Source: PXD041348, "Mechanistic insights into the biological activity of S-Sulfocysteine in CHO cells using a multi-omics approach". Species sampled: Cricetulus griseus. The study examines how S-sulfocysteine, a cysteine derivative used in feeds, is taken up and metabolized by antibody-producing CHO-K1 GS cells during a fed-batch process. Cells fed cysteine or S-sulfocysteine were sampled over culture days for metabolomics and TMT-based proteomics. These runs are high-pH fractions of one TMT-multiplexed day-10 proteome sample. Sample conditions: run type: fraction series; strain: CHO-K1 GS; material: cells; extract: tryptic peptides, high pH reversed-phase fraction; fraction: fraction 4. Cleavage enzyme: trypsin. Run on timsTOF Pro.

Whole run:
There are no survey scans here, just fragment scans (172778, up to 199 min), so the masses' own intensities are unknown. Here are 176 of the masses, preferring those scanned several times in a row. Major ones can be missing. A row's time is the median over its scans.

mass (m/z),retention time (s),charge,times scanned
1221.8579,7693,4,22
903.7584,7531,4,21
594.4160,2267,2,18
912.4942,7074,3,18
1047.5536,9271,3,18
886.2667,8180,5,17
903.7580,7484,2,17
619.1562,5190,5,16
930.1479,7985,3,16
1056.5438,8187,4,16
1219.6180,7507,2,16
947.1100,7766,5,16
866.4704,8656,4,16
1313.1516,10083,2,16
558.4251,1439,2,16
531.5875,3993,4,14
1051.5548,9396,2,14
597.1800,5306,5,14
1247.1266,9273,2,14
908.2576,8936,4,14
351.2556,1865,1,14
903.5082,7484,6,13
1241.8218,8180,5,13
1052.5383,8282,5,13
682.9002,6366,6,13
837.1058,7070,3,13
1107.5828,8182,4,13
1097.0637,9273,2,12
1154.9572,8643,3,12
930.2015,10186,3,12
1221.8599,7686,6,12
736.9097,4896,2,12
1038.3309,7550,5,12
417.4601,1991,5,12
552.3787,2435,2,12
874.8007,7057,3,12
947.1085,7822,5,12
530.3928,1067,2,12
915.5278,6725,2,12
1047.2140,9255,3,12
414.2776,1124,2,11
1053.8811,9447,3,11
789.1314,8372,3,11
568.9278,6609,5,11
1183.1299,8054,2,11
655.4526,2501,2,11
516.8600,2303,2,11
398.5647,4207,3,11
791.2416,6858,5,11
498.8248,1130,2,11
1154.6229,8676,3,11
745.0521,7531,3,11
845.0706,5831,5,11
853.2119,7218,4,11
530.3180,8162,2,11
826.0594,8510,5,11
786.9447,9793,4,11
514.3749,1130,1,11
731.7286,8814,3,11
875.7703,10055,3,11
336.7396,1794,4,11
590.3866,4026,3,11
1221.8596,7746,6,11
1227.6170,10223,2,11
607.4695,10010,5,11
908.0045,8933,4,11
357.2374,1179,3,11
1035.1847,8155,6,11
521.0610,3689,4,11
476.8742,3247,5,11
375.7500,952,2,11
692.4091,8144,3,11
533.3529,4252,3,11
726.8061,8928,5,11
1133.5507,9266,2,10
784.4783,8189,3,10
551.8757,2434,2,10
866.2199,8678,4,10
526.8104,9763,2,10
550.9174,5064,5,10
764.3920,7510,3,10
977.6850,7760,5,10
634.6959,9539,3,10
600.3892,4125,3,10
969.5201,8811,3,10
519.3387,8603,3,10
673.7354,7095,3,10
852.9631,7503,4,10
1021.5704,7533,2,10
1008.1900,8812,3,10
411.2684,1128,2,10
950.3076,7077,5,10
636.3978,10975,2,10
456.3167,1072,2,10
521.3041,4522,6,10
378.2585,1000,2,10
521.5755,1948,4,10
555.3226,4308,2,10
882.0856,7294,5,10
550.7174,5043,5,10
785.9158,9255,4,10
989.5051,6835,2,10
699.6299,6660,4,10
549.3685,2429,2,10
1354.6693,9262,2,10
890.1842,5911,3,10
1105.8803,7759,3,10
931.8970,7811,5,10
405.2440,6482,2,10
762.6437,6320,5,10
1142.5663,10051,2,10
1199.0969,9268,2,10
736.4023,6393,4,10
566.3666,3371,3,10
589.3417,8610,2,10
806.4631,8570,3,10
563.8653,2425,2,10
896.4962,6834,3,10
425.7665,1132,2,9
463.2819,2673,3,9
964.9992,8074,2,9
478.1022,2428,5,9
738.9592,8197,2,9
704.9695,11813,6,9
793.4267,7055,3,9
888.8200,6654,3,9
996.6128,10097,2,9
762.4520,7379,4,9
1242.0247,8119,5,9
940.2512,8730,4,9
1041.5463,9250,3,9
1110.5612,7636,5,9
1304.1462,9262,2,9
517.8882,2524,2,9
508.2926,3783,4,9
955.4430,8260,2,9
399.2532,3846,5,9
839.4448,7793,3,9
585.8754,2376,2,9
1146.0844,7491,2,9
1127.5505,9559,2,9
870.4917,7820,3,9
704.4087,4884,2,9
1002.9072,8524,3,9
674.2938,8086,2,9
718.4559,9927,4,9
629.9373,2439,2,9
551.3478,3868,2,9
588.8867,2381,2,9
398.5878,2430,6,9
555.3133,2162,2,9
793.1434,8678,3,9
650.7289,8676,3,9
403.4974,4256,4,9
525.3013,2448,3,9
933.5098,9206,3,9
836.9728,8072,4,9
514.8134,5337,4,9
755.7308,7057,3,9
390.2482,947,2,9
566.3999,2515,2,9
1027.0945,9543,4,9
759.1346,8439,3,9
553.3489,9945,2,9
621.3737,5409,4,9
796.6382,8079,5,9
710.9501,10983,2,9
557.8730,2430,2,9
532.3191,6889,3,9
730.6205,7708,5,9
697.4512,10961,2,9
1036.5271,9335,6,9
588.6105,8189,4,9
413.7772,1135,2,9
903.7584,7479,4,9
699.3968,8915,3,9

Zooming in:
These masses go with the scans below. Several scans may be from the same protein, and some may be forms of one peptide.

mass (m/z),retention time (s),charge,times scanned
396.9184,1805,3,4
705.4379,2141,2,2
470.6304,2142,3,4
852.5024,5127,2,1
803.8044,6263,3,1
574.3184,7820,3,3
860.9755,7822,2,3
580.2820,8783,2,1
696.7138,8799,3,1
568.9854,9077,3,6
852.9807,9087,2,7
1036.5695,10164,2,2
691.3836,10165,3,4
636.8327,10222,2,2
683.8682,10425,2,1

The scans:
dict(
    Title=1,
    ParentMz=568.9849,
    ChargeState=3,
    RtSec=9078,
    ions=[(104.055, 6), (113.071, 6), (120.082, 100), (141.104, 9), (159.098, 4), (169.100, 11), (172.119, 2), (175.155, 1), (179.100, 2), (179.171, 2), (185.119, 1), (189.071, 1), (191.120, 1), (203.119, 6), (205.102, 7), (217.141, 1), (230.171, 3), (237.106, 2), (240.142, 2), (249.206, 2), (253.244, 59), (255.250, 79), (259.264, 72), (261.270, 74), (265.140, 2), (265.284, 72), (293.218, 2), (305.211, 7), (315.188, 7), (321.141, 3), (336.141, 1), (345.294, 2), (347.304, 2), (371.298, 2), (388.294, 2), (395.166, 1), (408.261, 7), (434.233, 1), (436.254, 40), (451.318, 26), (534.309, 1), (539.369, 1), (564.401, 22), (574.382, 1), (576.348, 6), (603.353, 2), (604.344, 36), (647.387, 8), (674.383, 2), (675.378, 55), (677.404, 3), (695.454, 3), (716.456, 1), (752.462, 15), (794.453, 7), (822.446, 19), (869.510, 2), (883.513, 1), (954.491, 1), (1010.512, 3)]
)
Match: [TMTpro]-MPAAFMGMLK[TMTpro] [very high]
Fragment matches: 104.06 Imm-M; 120.08 Imm-F; 305.21 cleaved tag; 408.26 a1; 436.25 b1; 451.32 y1; 564.40 y2; 576.35 a3; 604.34 b3; 647.39 a4; 675.38 b4; 752.46 y4; 794.45 a5; 822.45 b5; 883.51 y5; 1010.51 b7

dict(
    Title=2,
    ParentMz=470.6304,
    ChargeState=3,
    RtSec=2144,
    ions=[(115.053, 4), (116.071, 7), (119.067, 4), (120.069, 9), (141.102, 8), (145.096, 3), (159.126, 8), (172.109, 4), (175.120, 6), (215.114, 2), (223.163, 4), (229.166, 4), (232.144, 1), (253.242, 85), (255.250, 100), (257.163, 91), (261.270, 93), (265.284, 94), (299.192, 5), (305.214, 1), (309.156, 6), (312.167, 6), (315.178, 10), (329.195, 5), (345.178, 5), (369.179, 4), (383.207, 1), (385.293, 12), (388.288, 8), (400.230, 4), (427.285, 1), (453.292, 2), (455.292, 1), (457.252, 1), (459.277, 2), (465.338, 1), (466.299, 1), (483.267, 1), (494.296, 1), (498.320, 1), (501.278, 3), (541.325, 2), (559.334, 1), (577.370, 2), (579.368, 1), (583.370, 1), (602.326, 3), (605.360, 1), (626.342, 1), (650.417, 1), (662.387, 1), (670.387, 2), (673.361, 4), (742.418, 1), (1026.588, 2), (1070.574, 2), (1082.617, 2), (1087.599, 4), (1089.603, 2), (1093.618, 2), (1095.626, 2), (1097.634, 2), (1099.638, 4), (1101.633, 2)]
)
Match: [TMTpro]-K[TMTpro]ATTAPGR [high]
Fragment matches: 175.12 y1; 215.11 y2-NH3; 232.14 y2; 305.21 cleaved tag; 312.17 y3-NH3; 329.20 y3; 383.21 y4-NH3; 400.23 y4; 483.27 y5-H2O; 501.28 y5; 602.33 y6; 673.36 y7

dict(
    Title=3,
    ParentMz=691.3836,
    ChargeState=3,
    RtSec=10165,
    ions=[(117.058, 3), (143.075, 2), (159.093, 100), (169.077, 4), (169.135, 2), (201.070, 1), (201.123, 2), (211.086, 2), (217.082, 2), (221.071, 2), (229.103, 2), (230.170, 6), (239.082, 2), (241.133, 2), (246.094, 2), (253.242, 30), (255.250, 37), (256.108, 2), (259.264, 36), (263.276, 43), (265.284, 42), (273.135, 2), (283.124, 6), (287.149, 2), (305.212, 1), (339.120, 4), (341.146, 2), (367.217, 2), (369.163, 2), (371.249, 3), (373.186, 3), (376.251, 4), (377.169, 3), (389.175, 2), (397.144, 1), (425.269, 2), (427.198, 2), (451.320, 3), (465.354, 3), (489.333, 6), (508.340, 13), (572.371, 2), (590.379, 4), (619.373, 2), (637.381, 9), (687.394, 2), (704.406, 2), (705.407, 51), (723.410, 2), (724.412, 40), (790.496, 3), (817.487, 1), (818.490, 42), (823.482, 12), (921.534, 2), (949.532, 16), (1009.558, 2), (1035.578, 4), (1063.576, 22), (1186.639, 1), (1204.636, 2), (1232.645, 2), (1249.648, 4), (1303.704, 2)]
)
Match: [TMTpro]-ALTDLMNWVSEGK[TMTpro] [very high]
Fragment matches: 159.09 Imm-W; 217.08 int TD; 305.21 cleaved tag; 373.19 int WVS; 376.25 b1; 451.32 y1; 489.33 b2; 508.34 y2; 572.37 b3-H2O; 590.38 b3; 619.37 y3-H2O; 637.38 y3; 687.39 b4-H2O; 705.41 b4; 724.41 y4; 790.50 a5; 818.49 b5; 823.48 y5; 921.53 a6; 949.53 b6; 1009.56 y6; 1035.58 a7; 1063.58 b7; 1249.65 b8

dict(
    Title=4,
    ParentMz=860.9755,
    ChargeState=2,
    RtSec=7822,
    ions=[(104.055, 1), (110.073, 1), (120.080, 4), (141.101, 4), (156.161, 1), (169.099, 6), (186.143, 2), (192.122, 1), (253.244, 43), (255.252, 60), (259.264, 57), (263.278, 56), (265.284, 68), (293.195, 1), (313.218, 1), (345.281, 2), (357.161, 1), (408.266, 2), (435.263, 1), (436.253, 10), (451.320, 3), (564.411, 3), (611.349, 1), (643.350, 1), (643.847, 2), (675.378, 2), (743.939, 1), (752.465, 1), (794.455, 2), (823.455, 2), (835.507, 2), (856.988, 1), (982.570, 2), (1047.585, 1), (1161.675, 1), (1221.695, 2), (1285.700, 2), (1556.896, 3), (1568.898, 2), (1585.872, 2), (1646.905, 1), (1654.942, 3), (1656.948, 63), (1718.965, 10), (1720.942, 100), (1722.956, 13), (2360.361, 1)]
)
Relative to scan 1, the neutral mass is about 16.00 Da heavier. The peaks in common include scan 1's b1, b4, y1, y2 and y4.
Match: [TMTpro]-MPAAFM[Oxidation]GMLK[TMTpro] [high]
Fragment matches: 104.06 Imm-M; 120.08 Imm-F; 408.27 a1; 436.25 b1; 451.32 y1; 564.41 y2; 611.35 y9-CH4SO^2+; 643.35 y9^2+; 643.85 y9^2+ 13C; 675.38 b4; 752.47 y4; 835.51 y5-CH4SO; 982.57 y6-CH4SO; 1221.70 y9-CH4SO; 1285.70 y9; 1720.94 precursor

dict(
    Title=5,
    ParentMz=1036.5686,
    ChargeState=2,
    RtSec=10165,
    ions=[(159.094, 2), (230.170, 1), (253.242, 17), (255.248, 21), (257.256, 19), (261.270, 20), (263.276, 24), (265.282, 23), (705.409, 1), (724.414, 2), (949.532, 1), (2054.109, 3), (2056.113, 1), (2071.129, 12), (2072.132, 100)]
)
Same neutral mass as scan 3, at another charge and at about the same time. Recurring here: that scan's b4, b6 and y4.
Match: [TMTpro]-ALTDLMNWVSEGK[TMTpro] [high]
Fragment matches: 159.09 Imm-W; 705.41 b4; 724.41 y4; 949.53 b6; 2072.13 precursor

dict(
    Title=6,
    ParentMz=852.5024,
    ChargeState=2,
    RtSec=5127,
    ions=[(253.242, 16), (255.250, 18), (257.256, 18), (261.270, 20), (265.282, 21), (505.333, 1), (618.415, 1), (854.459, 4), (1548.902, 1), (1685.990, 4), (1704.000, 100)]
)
Match: [TMTpro]-SLLSSTSTTAK[TMTpro] [low]
Fragment matches: 505.33 b2; 618.42 b3; 1704.00 precursor

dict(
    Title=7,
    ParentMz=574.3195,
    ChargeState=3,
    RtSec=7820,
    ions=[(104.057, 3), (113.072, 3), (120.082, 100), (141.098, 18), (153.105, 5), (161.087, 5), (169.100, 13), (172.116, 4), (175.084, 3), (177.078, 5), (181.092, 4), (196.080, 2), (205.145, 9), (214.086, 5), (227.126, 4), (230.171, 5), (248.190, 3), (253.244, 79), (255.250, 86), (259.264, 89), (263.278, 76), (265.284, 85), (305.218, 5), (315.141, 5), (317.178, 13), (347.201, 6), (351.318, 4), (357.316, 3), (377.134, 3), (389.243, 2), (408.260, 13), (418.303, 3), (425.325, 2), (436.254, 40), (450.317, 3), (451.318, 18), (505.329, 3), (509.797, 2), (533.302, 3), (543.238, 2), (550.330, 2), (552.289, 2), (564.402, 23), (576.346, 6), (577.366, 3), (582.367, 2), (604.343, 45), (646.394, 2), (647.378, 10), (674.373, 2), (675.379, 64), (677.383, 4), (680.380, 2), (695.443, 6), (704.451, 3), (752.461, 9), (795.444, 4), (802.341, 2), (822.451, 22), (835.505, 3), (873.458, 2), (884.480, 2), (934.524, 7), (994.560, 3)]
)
Same neutral mass as scan 4, in a different charge state and at about the same time. Recurring here: scan 4's b1, b4, y1, y2 and y4.
Match: [TMTpro]-MPAAFM[Oxidation]GMLK[TMTpro] [very high]
Fragment matches: 120.08 Imm-F; 408.26 a1; 436.25 b1; 451.32 y1; 533.30 b2; 564.40 y2; 576.35 a3; 604.34 b3; 675.38 b4; 695.44 y3; 752.46 y4; 822.45 b5; 835.51 y5-CH4SO

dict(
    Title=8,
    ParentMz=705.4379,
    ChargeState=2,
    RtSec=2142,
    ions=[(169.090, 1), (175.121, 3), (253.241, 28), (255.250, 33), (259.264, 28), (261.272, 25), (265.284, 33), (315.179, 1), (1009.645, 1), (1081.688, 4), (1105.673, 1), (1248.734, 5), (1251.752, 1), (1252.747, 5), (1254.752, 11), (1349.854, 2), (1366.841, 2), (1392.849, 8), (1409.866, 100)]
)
Match: [TMTpro]-K[TMTpro]ATTAPGR [high]
Fragment matches: 175.12 y1; 1081.69 b5; 1409.87 precursor

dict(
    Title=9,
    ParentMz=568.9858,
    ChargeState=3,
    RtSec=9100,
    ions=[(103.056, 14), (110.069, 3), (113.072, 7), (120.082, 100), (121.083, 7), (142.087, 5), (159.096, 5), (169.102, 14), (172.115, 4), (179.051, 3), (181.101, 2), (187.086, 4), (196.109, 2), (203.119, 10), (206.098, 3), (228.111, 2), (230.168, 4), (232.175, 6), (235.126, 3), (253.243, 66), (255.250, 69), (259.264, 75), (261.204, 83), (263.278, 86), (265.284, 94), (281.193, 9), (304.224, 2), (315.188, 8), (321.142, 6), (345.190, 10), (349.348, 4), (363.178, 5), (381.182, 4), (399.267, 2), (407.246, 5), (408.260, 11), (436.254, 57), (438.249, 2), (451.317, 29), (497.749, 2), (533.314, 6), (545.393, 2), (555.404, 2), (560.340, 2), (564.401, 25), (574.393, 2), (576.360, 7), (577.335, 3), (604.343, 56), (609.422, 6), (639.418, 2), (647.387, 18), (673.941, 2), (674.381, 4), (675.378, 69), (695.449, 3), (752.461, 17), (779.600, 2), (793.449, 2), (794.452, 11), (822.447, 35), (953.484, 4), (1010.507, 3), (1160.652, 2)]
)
The same precursor as scan 1 and at about the same time. Recurring here: that scan's b1, b3, b4, b5, b7, y1, y2 and y4.
Match: [TMTpro]-MPAAFMGMLK[TMTpro] [very high]
Fragment matches: 120.08 Imm-F; 408.26 a1; 436.25 b1; 451.32 y1; 564.40 y2; 604.34 b3; 647.39 a4; 675.38 b4; 752.46 y4; 794.45 a5; 822.45 b5; 953.48 b6; 1010.51 b7

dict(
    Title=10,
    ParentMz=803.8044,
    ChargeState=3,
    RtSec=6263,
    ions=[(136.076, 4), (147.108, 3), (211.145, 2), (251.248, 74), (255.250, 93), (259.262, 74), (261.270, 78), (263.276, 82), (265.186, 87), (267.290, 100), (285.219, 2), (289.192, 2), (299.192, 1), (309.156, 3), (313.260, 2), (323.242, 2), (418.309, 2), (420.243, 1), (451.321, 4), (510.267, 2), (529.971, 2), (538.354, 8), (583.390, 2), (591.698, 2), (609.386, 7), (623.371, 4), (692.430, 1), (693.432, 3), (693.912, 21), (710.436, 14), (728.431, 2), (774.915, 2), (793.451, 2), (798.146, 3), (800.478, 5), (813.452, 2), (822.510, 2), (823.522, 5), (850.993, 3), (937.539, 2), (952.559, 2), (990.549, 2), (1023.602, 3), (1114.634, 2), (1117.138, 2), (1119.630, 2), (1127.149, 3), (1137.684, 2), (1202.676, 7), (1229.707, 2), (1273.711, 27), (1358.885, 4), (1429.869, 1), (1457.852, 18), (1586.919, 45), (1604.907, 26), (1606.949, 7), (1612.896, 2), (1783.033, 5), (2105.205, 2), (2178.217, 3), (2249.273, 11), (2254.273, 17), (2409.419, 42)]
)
Match: [TMTpro]-K[TMTpro]TGSYGALAEITASK[TMTpro] [high]
Fragment matches: 136.08 Imm-Y; 451.32 y1; 538.35 y2; 609.39 y3; 692.43 y4-H2O; 693.91 b8^2+; 710.44 y4; 798.15 precursor-NH3^3+; 823.52 y5; 952.56 y6; 1023.60 y7; 1429.87 a9; 1457.85 b9; 1586.92 b10; 1783.03 b12-H2O; 2409.42 precursor

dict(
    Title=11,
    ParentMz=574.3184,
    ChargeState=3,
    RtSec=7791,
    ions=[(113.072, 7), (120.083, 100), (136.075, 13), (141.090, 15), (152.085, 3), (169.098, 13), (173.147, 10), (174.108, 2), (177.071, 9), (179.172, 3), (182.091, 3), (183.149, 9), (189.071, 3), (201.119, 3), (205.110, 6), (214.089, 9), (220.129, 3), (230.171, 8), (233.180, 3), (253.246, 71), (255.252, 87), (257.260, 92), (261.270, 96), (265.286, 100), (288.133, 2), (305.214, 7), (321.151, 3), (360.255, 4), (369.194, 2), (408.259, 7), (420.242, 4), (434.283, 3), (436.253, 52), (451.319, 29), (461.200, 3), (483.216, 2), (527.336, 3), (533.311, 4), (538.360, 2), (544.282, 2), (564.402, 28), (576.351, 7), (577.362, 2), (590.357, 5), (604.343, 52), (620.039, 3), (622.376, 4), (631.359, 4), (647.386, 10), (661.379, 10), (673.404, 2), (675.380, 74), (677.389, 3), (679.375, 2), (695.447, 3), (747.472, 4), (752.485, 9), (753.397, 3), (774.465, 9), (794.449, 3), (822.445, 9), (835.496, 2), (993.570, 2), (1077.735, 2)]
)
Same neutral mass as scan 4, in a different charge state. Recurring here: that scan's b1, b4, y1 and y2.
Match: [TMTpro]-MPAAFM[Oxidation]GMLK[TMTpro] [high] / [TMTpro]-MPAAFMGM[Oxidation]LK[TMTpro] [very low]
Fragment matches, assuming the first: 305.21 cleaved tag; 408.26 a1; 436.25 b1; 451.32 y1; 533.31 b2; 564.40 y2; 576.35 a3; 604.34 b3; 647.39 a4; 675.38 b4; 695.45 y3; 794.45 a5; 822.45 b5; 835.50 y5-CH4SO

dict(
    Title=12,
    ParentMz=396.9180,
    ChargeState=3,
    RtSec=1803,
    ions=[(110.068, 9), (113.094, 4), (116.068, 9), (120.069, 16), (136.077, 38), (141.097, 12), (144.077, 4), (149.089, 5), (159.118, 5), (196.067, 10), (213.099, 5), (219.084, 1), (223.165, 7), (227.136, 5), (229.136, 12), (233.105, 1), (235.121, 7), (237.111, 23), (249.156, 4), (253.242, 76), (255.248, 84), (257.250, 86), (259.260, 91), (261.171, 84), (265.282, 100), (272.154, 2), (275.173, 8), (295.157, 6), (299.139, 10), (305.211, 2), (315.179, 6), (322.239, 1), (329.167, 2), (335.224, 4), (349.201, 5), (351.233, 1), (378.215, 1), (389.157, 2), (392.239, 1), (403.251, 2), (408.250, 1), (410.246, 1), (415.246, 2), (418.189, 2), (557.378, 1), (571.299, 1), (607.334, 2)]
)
Match: not identified

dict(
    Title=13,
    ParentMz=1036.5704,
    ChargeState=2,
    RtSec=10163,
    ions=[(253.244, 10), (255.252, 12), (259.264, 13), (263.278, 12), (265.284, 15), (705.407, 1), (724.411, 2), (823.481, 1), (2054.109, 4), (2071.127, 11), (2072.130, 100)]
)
Same neutral mass as scan 3, at another charge and at about the same time. Shared peaks include scan 3's b4, y4 and y5.
Match: [TMTpro]-ALTDLMNWVSEGK[TMTpro] [high]
Fragment matches: 705.41 b4; 724.41 y4; 823.48 y5; 2072.13 precursor

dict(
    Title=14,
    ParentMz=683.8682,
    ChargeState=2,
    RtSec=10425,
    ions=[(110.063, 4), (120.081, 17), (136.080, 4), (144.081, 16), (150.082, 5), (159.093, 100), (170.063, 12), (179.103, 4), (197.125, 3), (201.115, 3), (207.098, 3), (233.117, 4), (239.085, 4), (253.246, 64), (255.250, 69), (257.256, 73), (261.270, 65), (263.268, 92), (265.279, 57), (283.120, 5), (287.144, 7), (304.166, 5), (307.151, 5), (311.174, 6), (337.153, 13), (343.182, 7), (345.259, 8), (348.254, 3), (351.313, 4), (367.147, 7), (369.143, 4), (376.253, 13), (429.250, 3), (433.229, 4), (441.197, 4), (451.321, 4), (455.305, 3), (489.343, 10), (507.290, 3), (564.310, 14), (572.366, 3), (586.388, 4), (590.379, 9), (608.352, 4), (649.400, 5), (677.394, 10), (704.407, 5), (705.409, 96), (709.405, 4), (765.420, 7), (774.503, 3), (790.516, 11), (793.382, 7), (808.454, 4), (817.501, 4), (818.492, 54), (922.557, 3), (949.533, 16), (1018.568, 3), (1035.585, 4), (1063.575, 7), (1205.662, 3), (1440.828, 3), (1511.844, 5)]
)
Relative to scan 3, this peptide measures about 705.41 Da lighter. Shared peaks include scan 3's b1, b3, b4, b5, b6 and b7.
Match: [TMTpro]-ALTDLMNWV [very high]
Fragment matches: 159.09 Imm-W; 304.17 y2; 348.25 a1; 376.25 b1; 572.37 b3-H2O; 590.38 b3; 705.41 b4; 818.49 b5; 949.53 b6; 1035.59 a7; 1063.58 b7

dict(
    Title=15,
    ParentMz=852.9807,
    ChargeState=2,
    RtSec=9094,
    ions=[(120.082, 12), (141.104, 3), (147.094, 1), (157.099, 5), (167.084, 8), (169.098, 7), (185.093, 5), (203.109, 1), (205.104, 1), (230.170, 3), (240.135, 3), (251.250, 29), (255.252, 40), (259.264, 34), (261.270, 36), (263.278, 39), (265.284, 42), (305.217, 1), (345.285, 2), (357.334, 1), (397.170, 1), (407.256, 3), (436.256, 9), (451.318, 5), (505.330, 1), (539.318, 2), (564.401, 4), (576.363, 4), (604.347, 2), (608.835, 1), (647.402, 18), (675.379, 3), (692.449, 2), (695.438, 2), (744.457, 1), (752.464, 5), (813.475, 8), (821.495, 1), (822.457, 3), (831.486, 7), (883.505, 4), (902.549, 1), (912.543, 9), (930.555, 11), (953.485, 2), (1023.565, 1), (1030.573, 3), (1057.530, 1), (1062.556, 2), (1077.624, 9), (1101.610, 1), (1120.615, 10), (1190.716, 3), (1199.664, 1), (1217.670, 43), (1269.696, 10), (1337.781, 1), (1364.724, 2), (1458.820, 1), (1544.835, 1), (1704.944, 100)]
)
Same neutral mass as scan 9, in a different charge state and at about the same time. Shared peaks include scan 9's b1, b3, b4, b5, b6, y1, y2 and y4.
Match: [TMTpro]-MPAAFMGMLK[TMTpro] [high]
Fragment matches: 120.08 Imm-F; 436.26 b1; 451.32 y1; 564.40 y2; 604.35 b3; 675.38 b4; 695.44 y3; 752.46 y4; 822.46 b5; 883.51 y5; 953.49 b6; 1030.57 y6; 1101.61 y7; 1269.70 y9; 1704.94 precursor

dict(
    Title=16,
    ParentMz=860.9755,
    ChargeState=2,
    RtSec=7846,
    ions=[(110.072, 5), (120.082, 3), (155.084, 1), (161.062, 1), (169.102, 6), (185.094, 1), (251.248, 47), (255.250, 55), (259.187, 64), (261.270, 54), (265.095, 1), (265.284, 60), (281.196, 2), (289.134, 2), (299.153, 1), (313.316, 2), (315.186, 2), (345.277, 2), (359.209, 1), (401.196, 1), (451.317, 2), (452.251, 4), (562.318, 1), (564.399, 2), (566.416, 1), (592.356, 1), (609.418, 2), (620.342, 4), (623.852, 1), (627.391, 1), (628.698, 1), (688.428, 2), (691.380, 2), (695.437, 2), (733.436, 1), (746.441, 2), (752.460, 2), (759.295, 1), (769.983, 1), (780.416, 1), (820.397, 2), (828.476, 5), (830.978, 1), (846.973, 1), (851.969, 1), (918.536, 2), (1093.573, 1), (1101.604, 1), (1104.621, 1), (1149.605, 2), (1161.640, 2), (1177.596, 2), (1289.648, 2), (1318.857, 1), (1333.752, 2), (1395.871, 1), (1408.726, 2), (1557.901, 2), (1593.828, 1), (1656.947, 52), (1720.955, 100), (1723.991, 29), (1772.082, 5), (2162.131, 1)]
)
Same precursor as scan 4 and at about the same time. A modification may sit on another residue here, which would move the fragments between the two sites. The peaks in common include scan 4's y1, y2 and y4.
Match: [TMTpro]-M[Oxidation]PAAFMGMLK[TMTpro] [high]
Fragment matches: 120.08 Imm-F; 451.32 y1; 452.25 b1; 564.40 y2; 620.34 b3; 691.38 b4; 695.44 y3; 752.46 y4; 851.97 precursor-H2O^2+; 1101.60 y7

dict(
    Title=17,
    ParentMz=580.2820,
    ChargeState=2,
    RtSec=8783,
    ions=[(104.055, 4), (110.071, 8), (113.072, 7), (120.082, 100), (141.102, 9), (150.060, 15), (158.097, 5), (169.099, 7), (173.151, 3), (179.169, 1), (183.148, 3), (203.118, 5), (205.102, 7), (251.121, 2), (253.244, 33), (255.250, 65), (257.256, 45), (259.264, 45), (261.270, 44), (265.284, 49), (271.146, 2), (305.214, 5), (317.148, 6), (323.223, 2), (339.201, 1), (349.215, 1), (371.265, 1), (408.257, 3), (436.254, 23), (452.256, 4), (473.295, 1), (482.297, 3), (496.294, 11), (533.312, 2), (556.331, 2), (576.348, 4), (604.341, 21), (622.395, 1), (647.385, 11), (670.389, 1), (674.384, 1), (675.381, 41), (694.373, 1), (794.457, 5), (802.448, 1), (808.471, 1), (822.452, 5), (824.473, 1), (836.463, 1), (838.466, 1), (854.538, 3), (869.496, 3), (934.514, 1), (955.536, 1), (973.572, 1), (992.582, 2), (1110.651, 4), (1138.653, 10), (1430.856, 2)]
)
Compared with scan 1, the neutral mass is about 545.38 Da lighter. Shared peaks include that scan's b1, b3, b4 and b5.
Match: [TMTpro]-MPAAFMGM [very high]
Fragment matches: 104.06 Imm-M; 120.08 Imm-F; 150.06 y1; 305.21 cleaved tag; 408.26 a1; 436.25 b1; 533.31 b2; 576.35 a3; 604.34 b3; 647.39 a4; 675.38 b4; 794.46 a5; 822.45 b5

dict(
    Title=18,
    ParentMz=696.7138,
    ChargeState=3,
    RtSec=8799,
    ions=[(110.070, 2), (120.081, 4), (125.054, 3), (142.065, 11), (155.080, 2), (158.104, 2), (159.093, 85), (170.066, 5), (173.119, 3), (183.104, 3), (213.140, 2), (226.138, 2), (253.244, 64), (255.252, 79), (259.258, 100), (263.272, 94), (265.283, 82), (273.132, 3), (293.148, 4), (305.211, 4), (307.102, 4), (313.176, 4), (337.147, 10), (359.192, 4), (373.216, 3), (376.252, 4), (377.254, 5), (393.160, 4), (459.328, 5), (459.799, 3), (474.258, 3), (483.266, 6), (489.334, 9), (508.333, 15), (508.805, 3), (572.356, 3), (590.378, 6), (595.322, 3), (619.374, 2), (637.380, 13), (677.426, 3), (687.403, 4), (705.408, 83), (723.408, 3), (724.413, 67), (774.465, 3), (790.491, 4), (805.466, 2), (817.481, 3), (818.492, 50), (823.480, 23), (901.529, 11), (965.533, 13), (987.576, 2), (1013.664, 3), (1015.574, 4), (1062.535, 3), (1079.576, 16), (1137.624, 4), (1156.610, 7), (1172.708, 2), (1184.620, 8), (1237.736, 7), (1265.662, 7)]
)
Relative to scan 3, this peptide measures about 15.99 Da heavier. Shared peaks include scan 3's b2, b3, b4, b5, y2, y3, y4 and y5. Shifted by that mass: scan 3's b6 to 965.53, b7 to 1079.58, b8 to 1265.66.
Match: [TMTpro]-ALTDLM[Oxidation]NWVSEGK[TMTpro] [very high]
Fragment matches: 159.09 Imm-W; 305.21 cleaved tag; 376.25 b1; 489.33 b2; 508.33 y2; 590.38 b3; 619.37 y3-H2O; 637.38 y3; 687.40 b4-H2O; 705.41 b4; 724.41 y4; 805.47 y5-H2O; 818.49 b5; 823.48 y5; 901.53 b6-CH4SO; 965.53 b6; 1015.57 b7-CH4SO; 1062.54 b7-NH3; 1079.58 b7; 1265.66 b8

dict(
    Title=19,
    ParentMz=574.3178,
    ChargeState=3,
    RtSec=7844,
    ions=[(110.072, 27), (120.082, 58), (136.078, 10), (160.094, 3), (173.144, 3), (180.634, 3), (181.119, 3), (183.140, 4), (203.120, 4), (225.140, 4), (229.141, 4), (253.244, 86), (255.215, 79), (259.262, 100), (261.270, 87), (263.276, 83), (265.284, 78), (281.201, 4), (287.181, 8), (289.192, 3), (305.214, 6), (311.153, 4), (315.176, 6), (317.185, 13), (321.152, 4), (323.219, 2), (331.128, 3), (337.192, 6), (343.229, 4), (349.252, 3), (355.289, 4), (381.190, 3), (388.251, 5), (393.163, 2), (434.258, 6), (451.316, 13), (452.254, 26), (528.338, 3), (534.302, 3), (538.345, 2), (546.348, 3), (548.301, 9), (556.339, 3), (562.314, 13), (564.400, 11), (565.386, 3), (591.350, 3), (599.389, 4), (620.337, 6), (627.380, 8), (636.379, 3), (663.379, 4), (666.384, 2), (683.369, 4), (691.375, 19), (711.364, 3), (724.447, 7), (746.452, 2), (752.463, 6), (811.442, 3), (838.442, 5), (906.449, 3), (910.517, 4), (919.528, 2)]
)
Same neutral mass as scan 4, at another charge and at about the same time. A modification may sit on another residue here, which would move the fragments between the two sites. The peaks in common include that scan's y1, y2 and y4.
Match: [TMTpro]-M[Oxidation]PAAFMGMLK[TMTpro] [very high]
Fragment matches: 120.08 Imm-F; 305.21 cleaved tag; 451.32 y1; 556.34 b3-CH4SO; 564.40 y2; 620.34 b3; 627.38 b4-CH4SO; 663.38 a4; 691.38 b4; 752.46 y4; 838.44 b5

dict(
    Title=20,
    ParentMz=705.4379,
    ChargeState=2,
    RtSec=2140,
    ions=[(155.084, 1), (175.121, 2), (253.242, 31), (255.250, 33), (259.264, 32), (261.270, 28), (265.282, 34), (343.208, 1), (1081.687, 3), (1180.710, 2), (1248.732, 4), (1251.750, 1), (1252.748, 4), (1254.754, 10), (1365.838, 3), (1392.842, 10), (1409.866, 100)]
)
Match: [TMTpro]-K[TMTpro]ATTAPGR [high]
Fragment matches: 175.12 y1; 1081.69 b5; 1409.87 precursor

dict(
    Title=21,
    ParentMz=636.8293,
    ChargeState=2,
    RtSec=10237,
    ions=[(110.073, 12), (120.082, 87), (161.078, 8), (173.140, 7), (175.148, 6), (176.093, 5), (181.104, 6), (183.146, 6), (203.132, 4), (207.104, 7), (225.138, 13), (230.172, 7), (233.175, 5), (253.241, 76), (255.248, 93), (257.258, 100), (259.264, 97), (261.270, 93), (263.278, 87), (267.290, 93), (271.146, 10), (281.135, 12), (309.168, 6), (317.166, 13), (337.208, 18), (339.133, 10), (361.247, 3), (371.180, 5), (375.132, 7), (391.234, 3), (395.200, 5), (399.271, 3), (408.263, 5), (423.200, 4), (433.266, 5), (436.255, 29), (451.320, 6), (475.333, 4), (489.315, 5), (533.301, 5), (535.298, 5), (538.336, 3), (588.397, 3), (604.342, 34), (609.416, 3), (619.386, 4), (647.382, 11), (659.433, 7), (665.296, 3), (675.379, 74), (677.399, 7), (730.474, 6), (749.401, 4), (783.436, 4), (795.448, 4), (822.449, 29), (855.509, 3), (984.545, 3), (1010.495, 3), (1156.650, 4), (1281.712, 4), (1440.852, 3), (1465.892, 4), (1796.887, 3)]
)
Against scan 17, the neutral mass is about 113.09 Da heavier. The peaks in common include scan 17's b1, b2, b3, b4 and b5.
Match: [TMTpro]-MPAAFMGML [very high]
Fragment matches: 120.08 Imm-F; 408.26 a1; 436.26 b1; 533.30 b2; 604.34 b3; 647.38 a4; 675.38 b4; 822.45 b5; 1010.50 b7

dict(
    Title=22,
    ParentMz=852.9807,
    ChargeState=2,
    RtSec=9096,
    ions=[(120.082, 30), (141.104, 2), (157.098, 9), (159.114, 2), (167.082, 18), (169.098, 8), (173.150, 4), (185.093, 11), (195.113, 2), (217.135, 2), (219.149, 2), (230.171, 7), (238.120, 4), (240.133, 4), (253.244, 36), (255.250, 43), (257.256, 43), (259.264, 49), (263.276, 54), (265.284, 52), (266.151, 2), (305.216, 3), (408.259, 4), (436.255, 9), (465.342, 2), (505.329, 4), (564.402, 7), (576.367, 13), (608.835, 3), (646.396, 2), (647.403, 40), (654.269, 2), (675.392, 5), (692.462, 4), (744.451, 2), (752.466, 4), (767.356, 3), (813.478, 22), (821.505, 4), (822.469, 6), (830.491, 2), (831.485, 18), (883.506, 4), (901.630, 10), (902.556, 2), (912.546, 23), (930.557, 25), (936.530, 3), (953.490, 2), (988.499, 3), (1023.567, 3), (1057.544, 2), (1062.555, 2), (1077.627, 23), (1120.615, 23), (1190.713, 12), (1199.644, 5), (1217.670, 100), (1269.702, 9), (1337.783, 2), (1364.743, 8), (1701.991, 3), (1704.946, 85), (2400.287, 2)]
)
Same precursor as scan 15 and at about the same time. The peaks in common include scan 15's b1, b6, y2, y4, y5 and y9.
Match: [TMTpro]-MPAAFMGMLK[TMTpro] [high]
Fragment matches: 120.08 Imm-F; 305.22 cleaved tag; 408.26 a1; 436.26 b1; 564.40 y2; 752.47 y4; 883.51 y5; 953.49 b6; 1269.70 y9; 1704.95 precursor

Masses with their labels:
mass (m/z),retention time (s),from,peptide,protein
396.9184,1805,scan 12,unknown,-
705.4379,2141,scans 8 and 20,[TMTpro]-K[TMTpro]ATTAPGR,HMGA1
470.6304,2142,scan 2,[TMTpro]-K[TMTpro]ATTAPGR,HMGA1
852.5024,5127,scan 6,[TMTpro]-SLLSSTSTTAK[TMTpro] (uncertain),"Protein phosphatase 1 regulatory subunit (A0A8C2MEI0), if the peptide is right"
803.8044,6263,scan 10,[TMTpro]-K[TMTpro]TGSYGALAEITASK[TMTpro],Protein phosphatase 1 regulatory subunit (A0A8C2MEI0)
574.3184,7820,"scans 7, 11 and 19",[TMTpro]-M[Oxidation]PAAFMGMLK[TMTpro],Ptgr1
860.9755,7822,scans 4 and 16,[TMTpro]-M[Oxidation]PAAFMGMLK[TMTpro],Ptgr1
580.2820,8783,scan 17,[TMTpro]-MPAAFMGM,Ptgr1
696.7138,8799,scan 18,[TMTpro]-ALTDLM[Oxidation]NWVSEGK[TMTpro],Ptgr1
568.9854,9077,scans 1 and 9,[TMTpro]-MPAAFMGMLK[TMTpro],Ptgr1
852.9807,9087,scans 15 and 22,[TMTpro]-MPAAFMGMLK[TMTpro],Ptgr1
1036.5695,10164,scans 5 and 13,[TMTpro]-ALTDLMNWVSEGK[TMTpro],Ptgr1
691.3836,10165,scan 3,[TMTpro]-ALTDLMNWVSEGK[TMTpro],Ptgr1
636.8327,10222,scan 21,[TMTpro]-MPAAFMGML,Ptgr1
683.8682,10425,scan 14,[TMTpro]-ALTDLMNWV,Ptgr1

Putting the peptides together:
- Scans 1, 3, 4, 5, 7, 9, 11, 13, 14, 15, 16, 17, 18, 19, 21 and 22: 5 peptides of Prostaglandin reductase 1 (Ptgr1, A0A8C2LI73). These scans cover residues 283-295 and 309-318 of its 329 residues.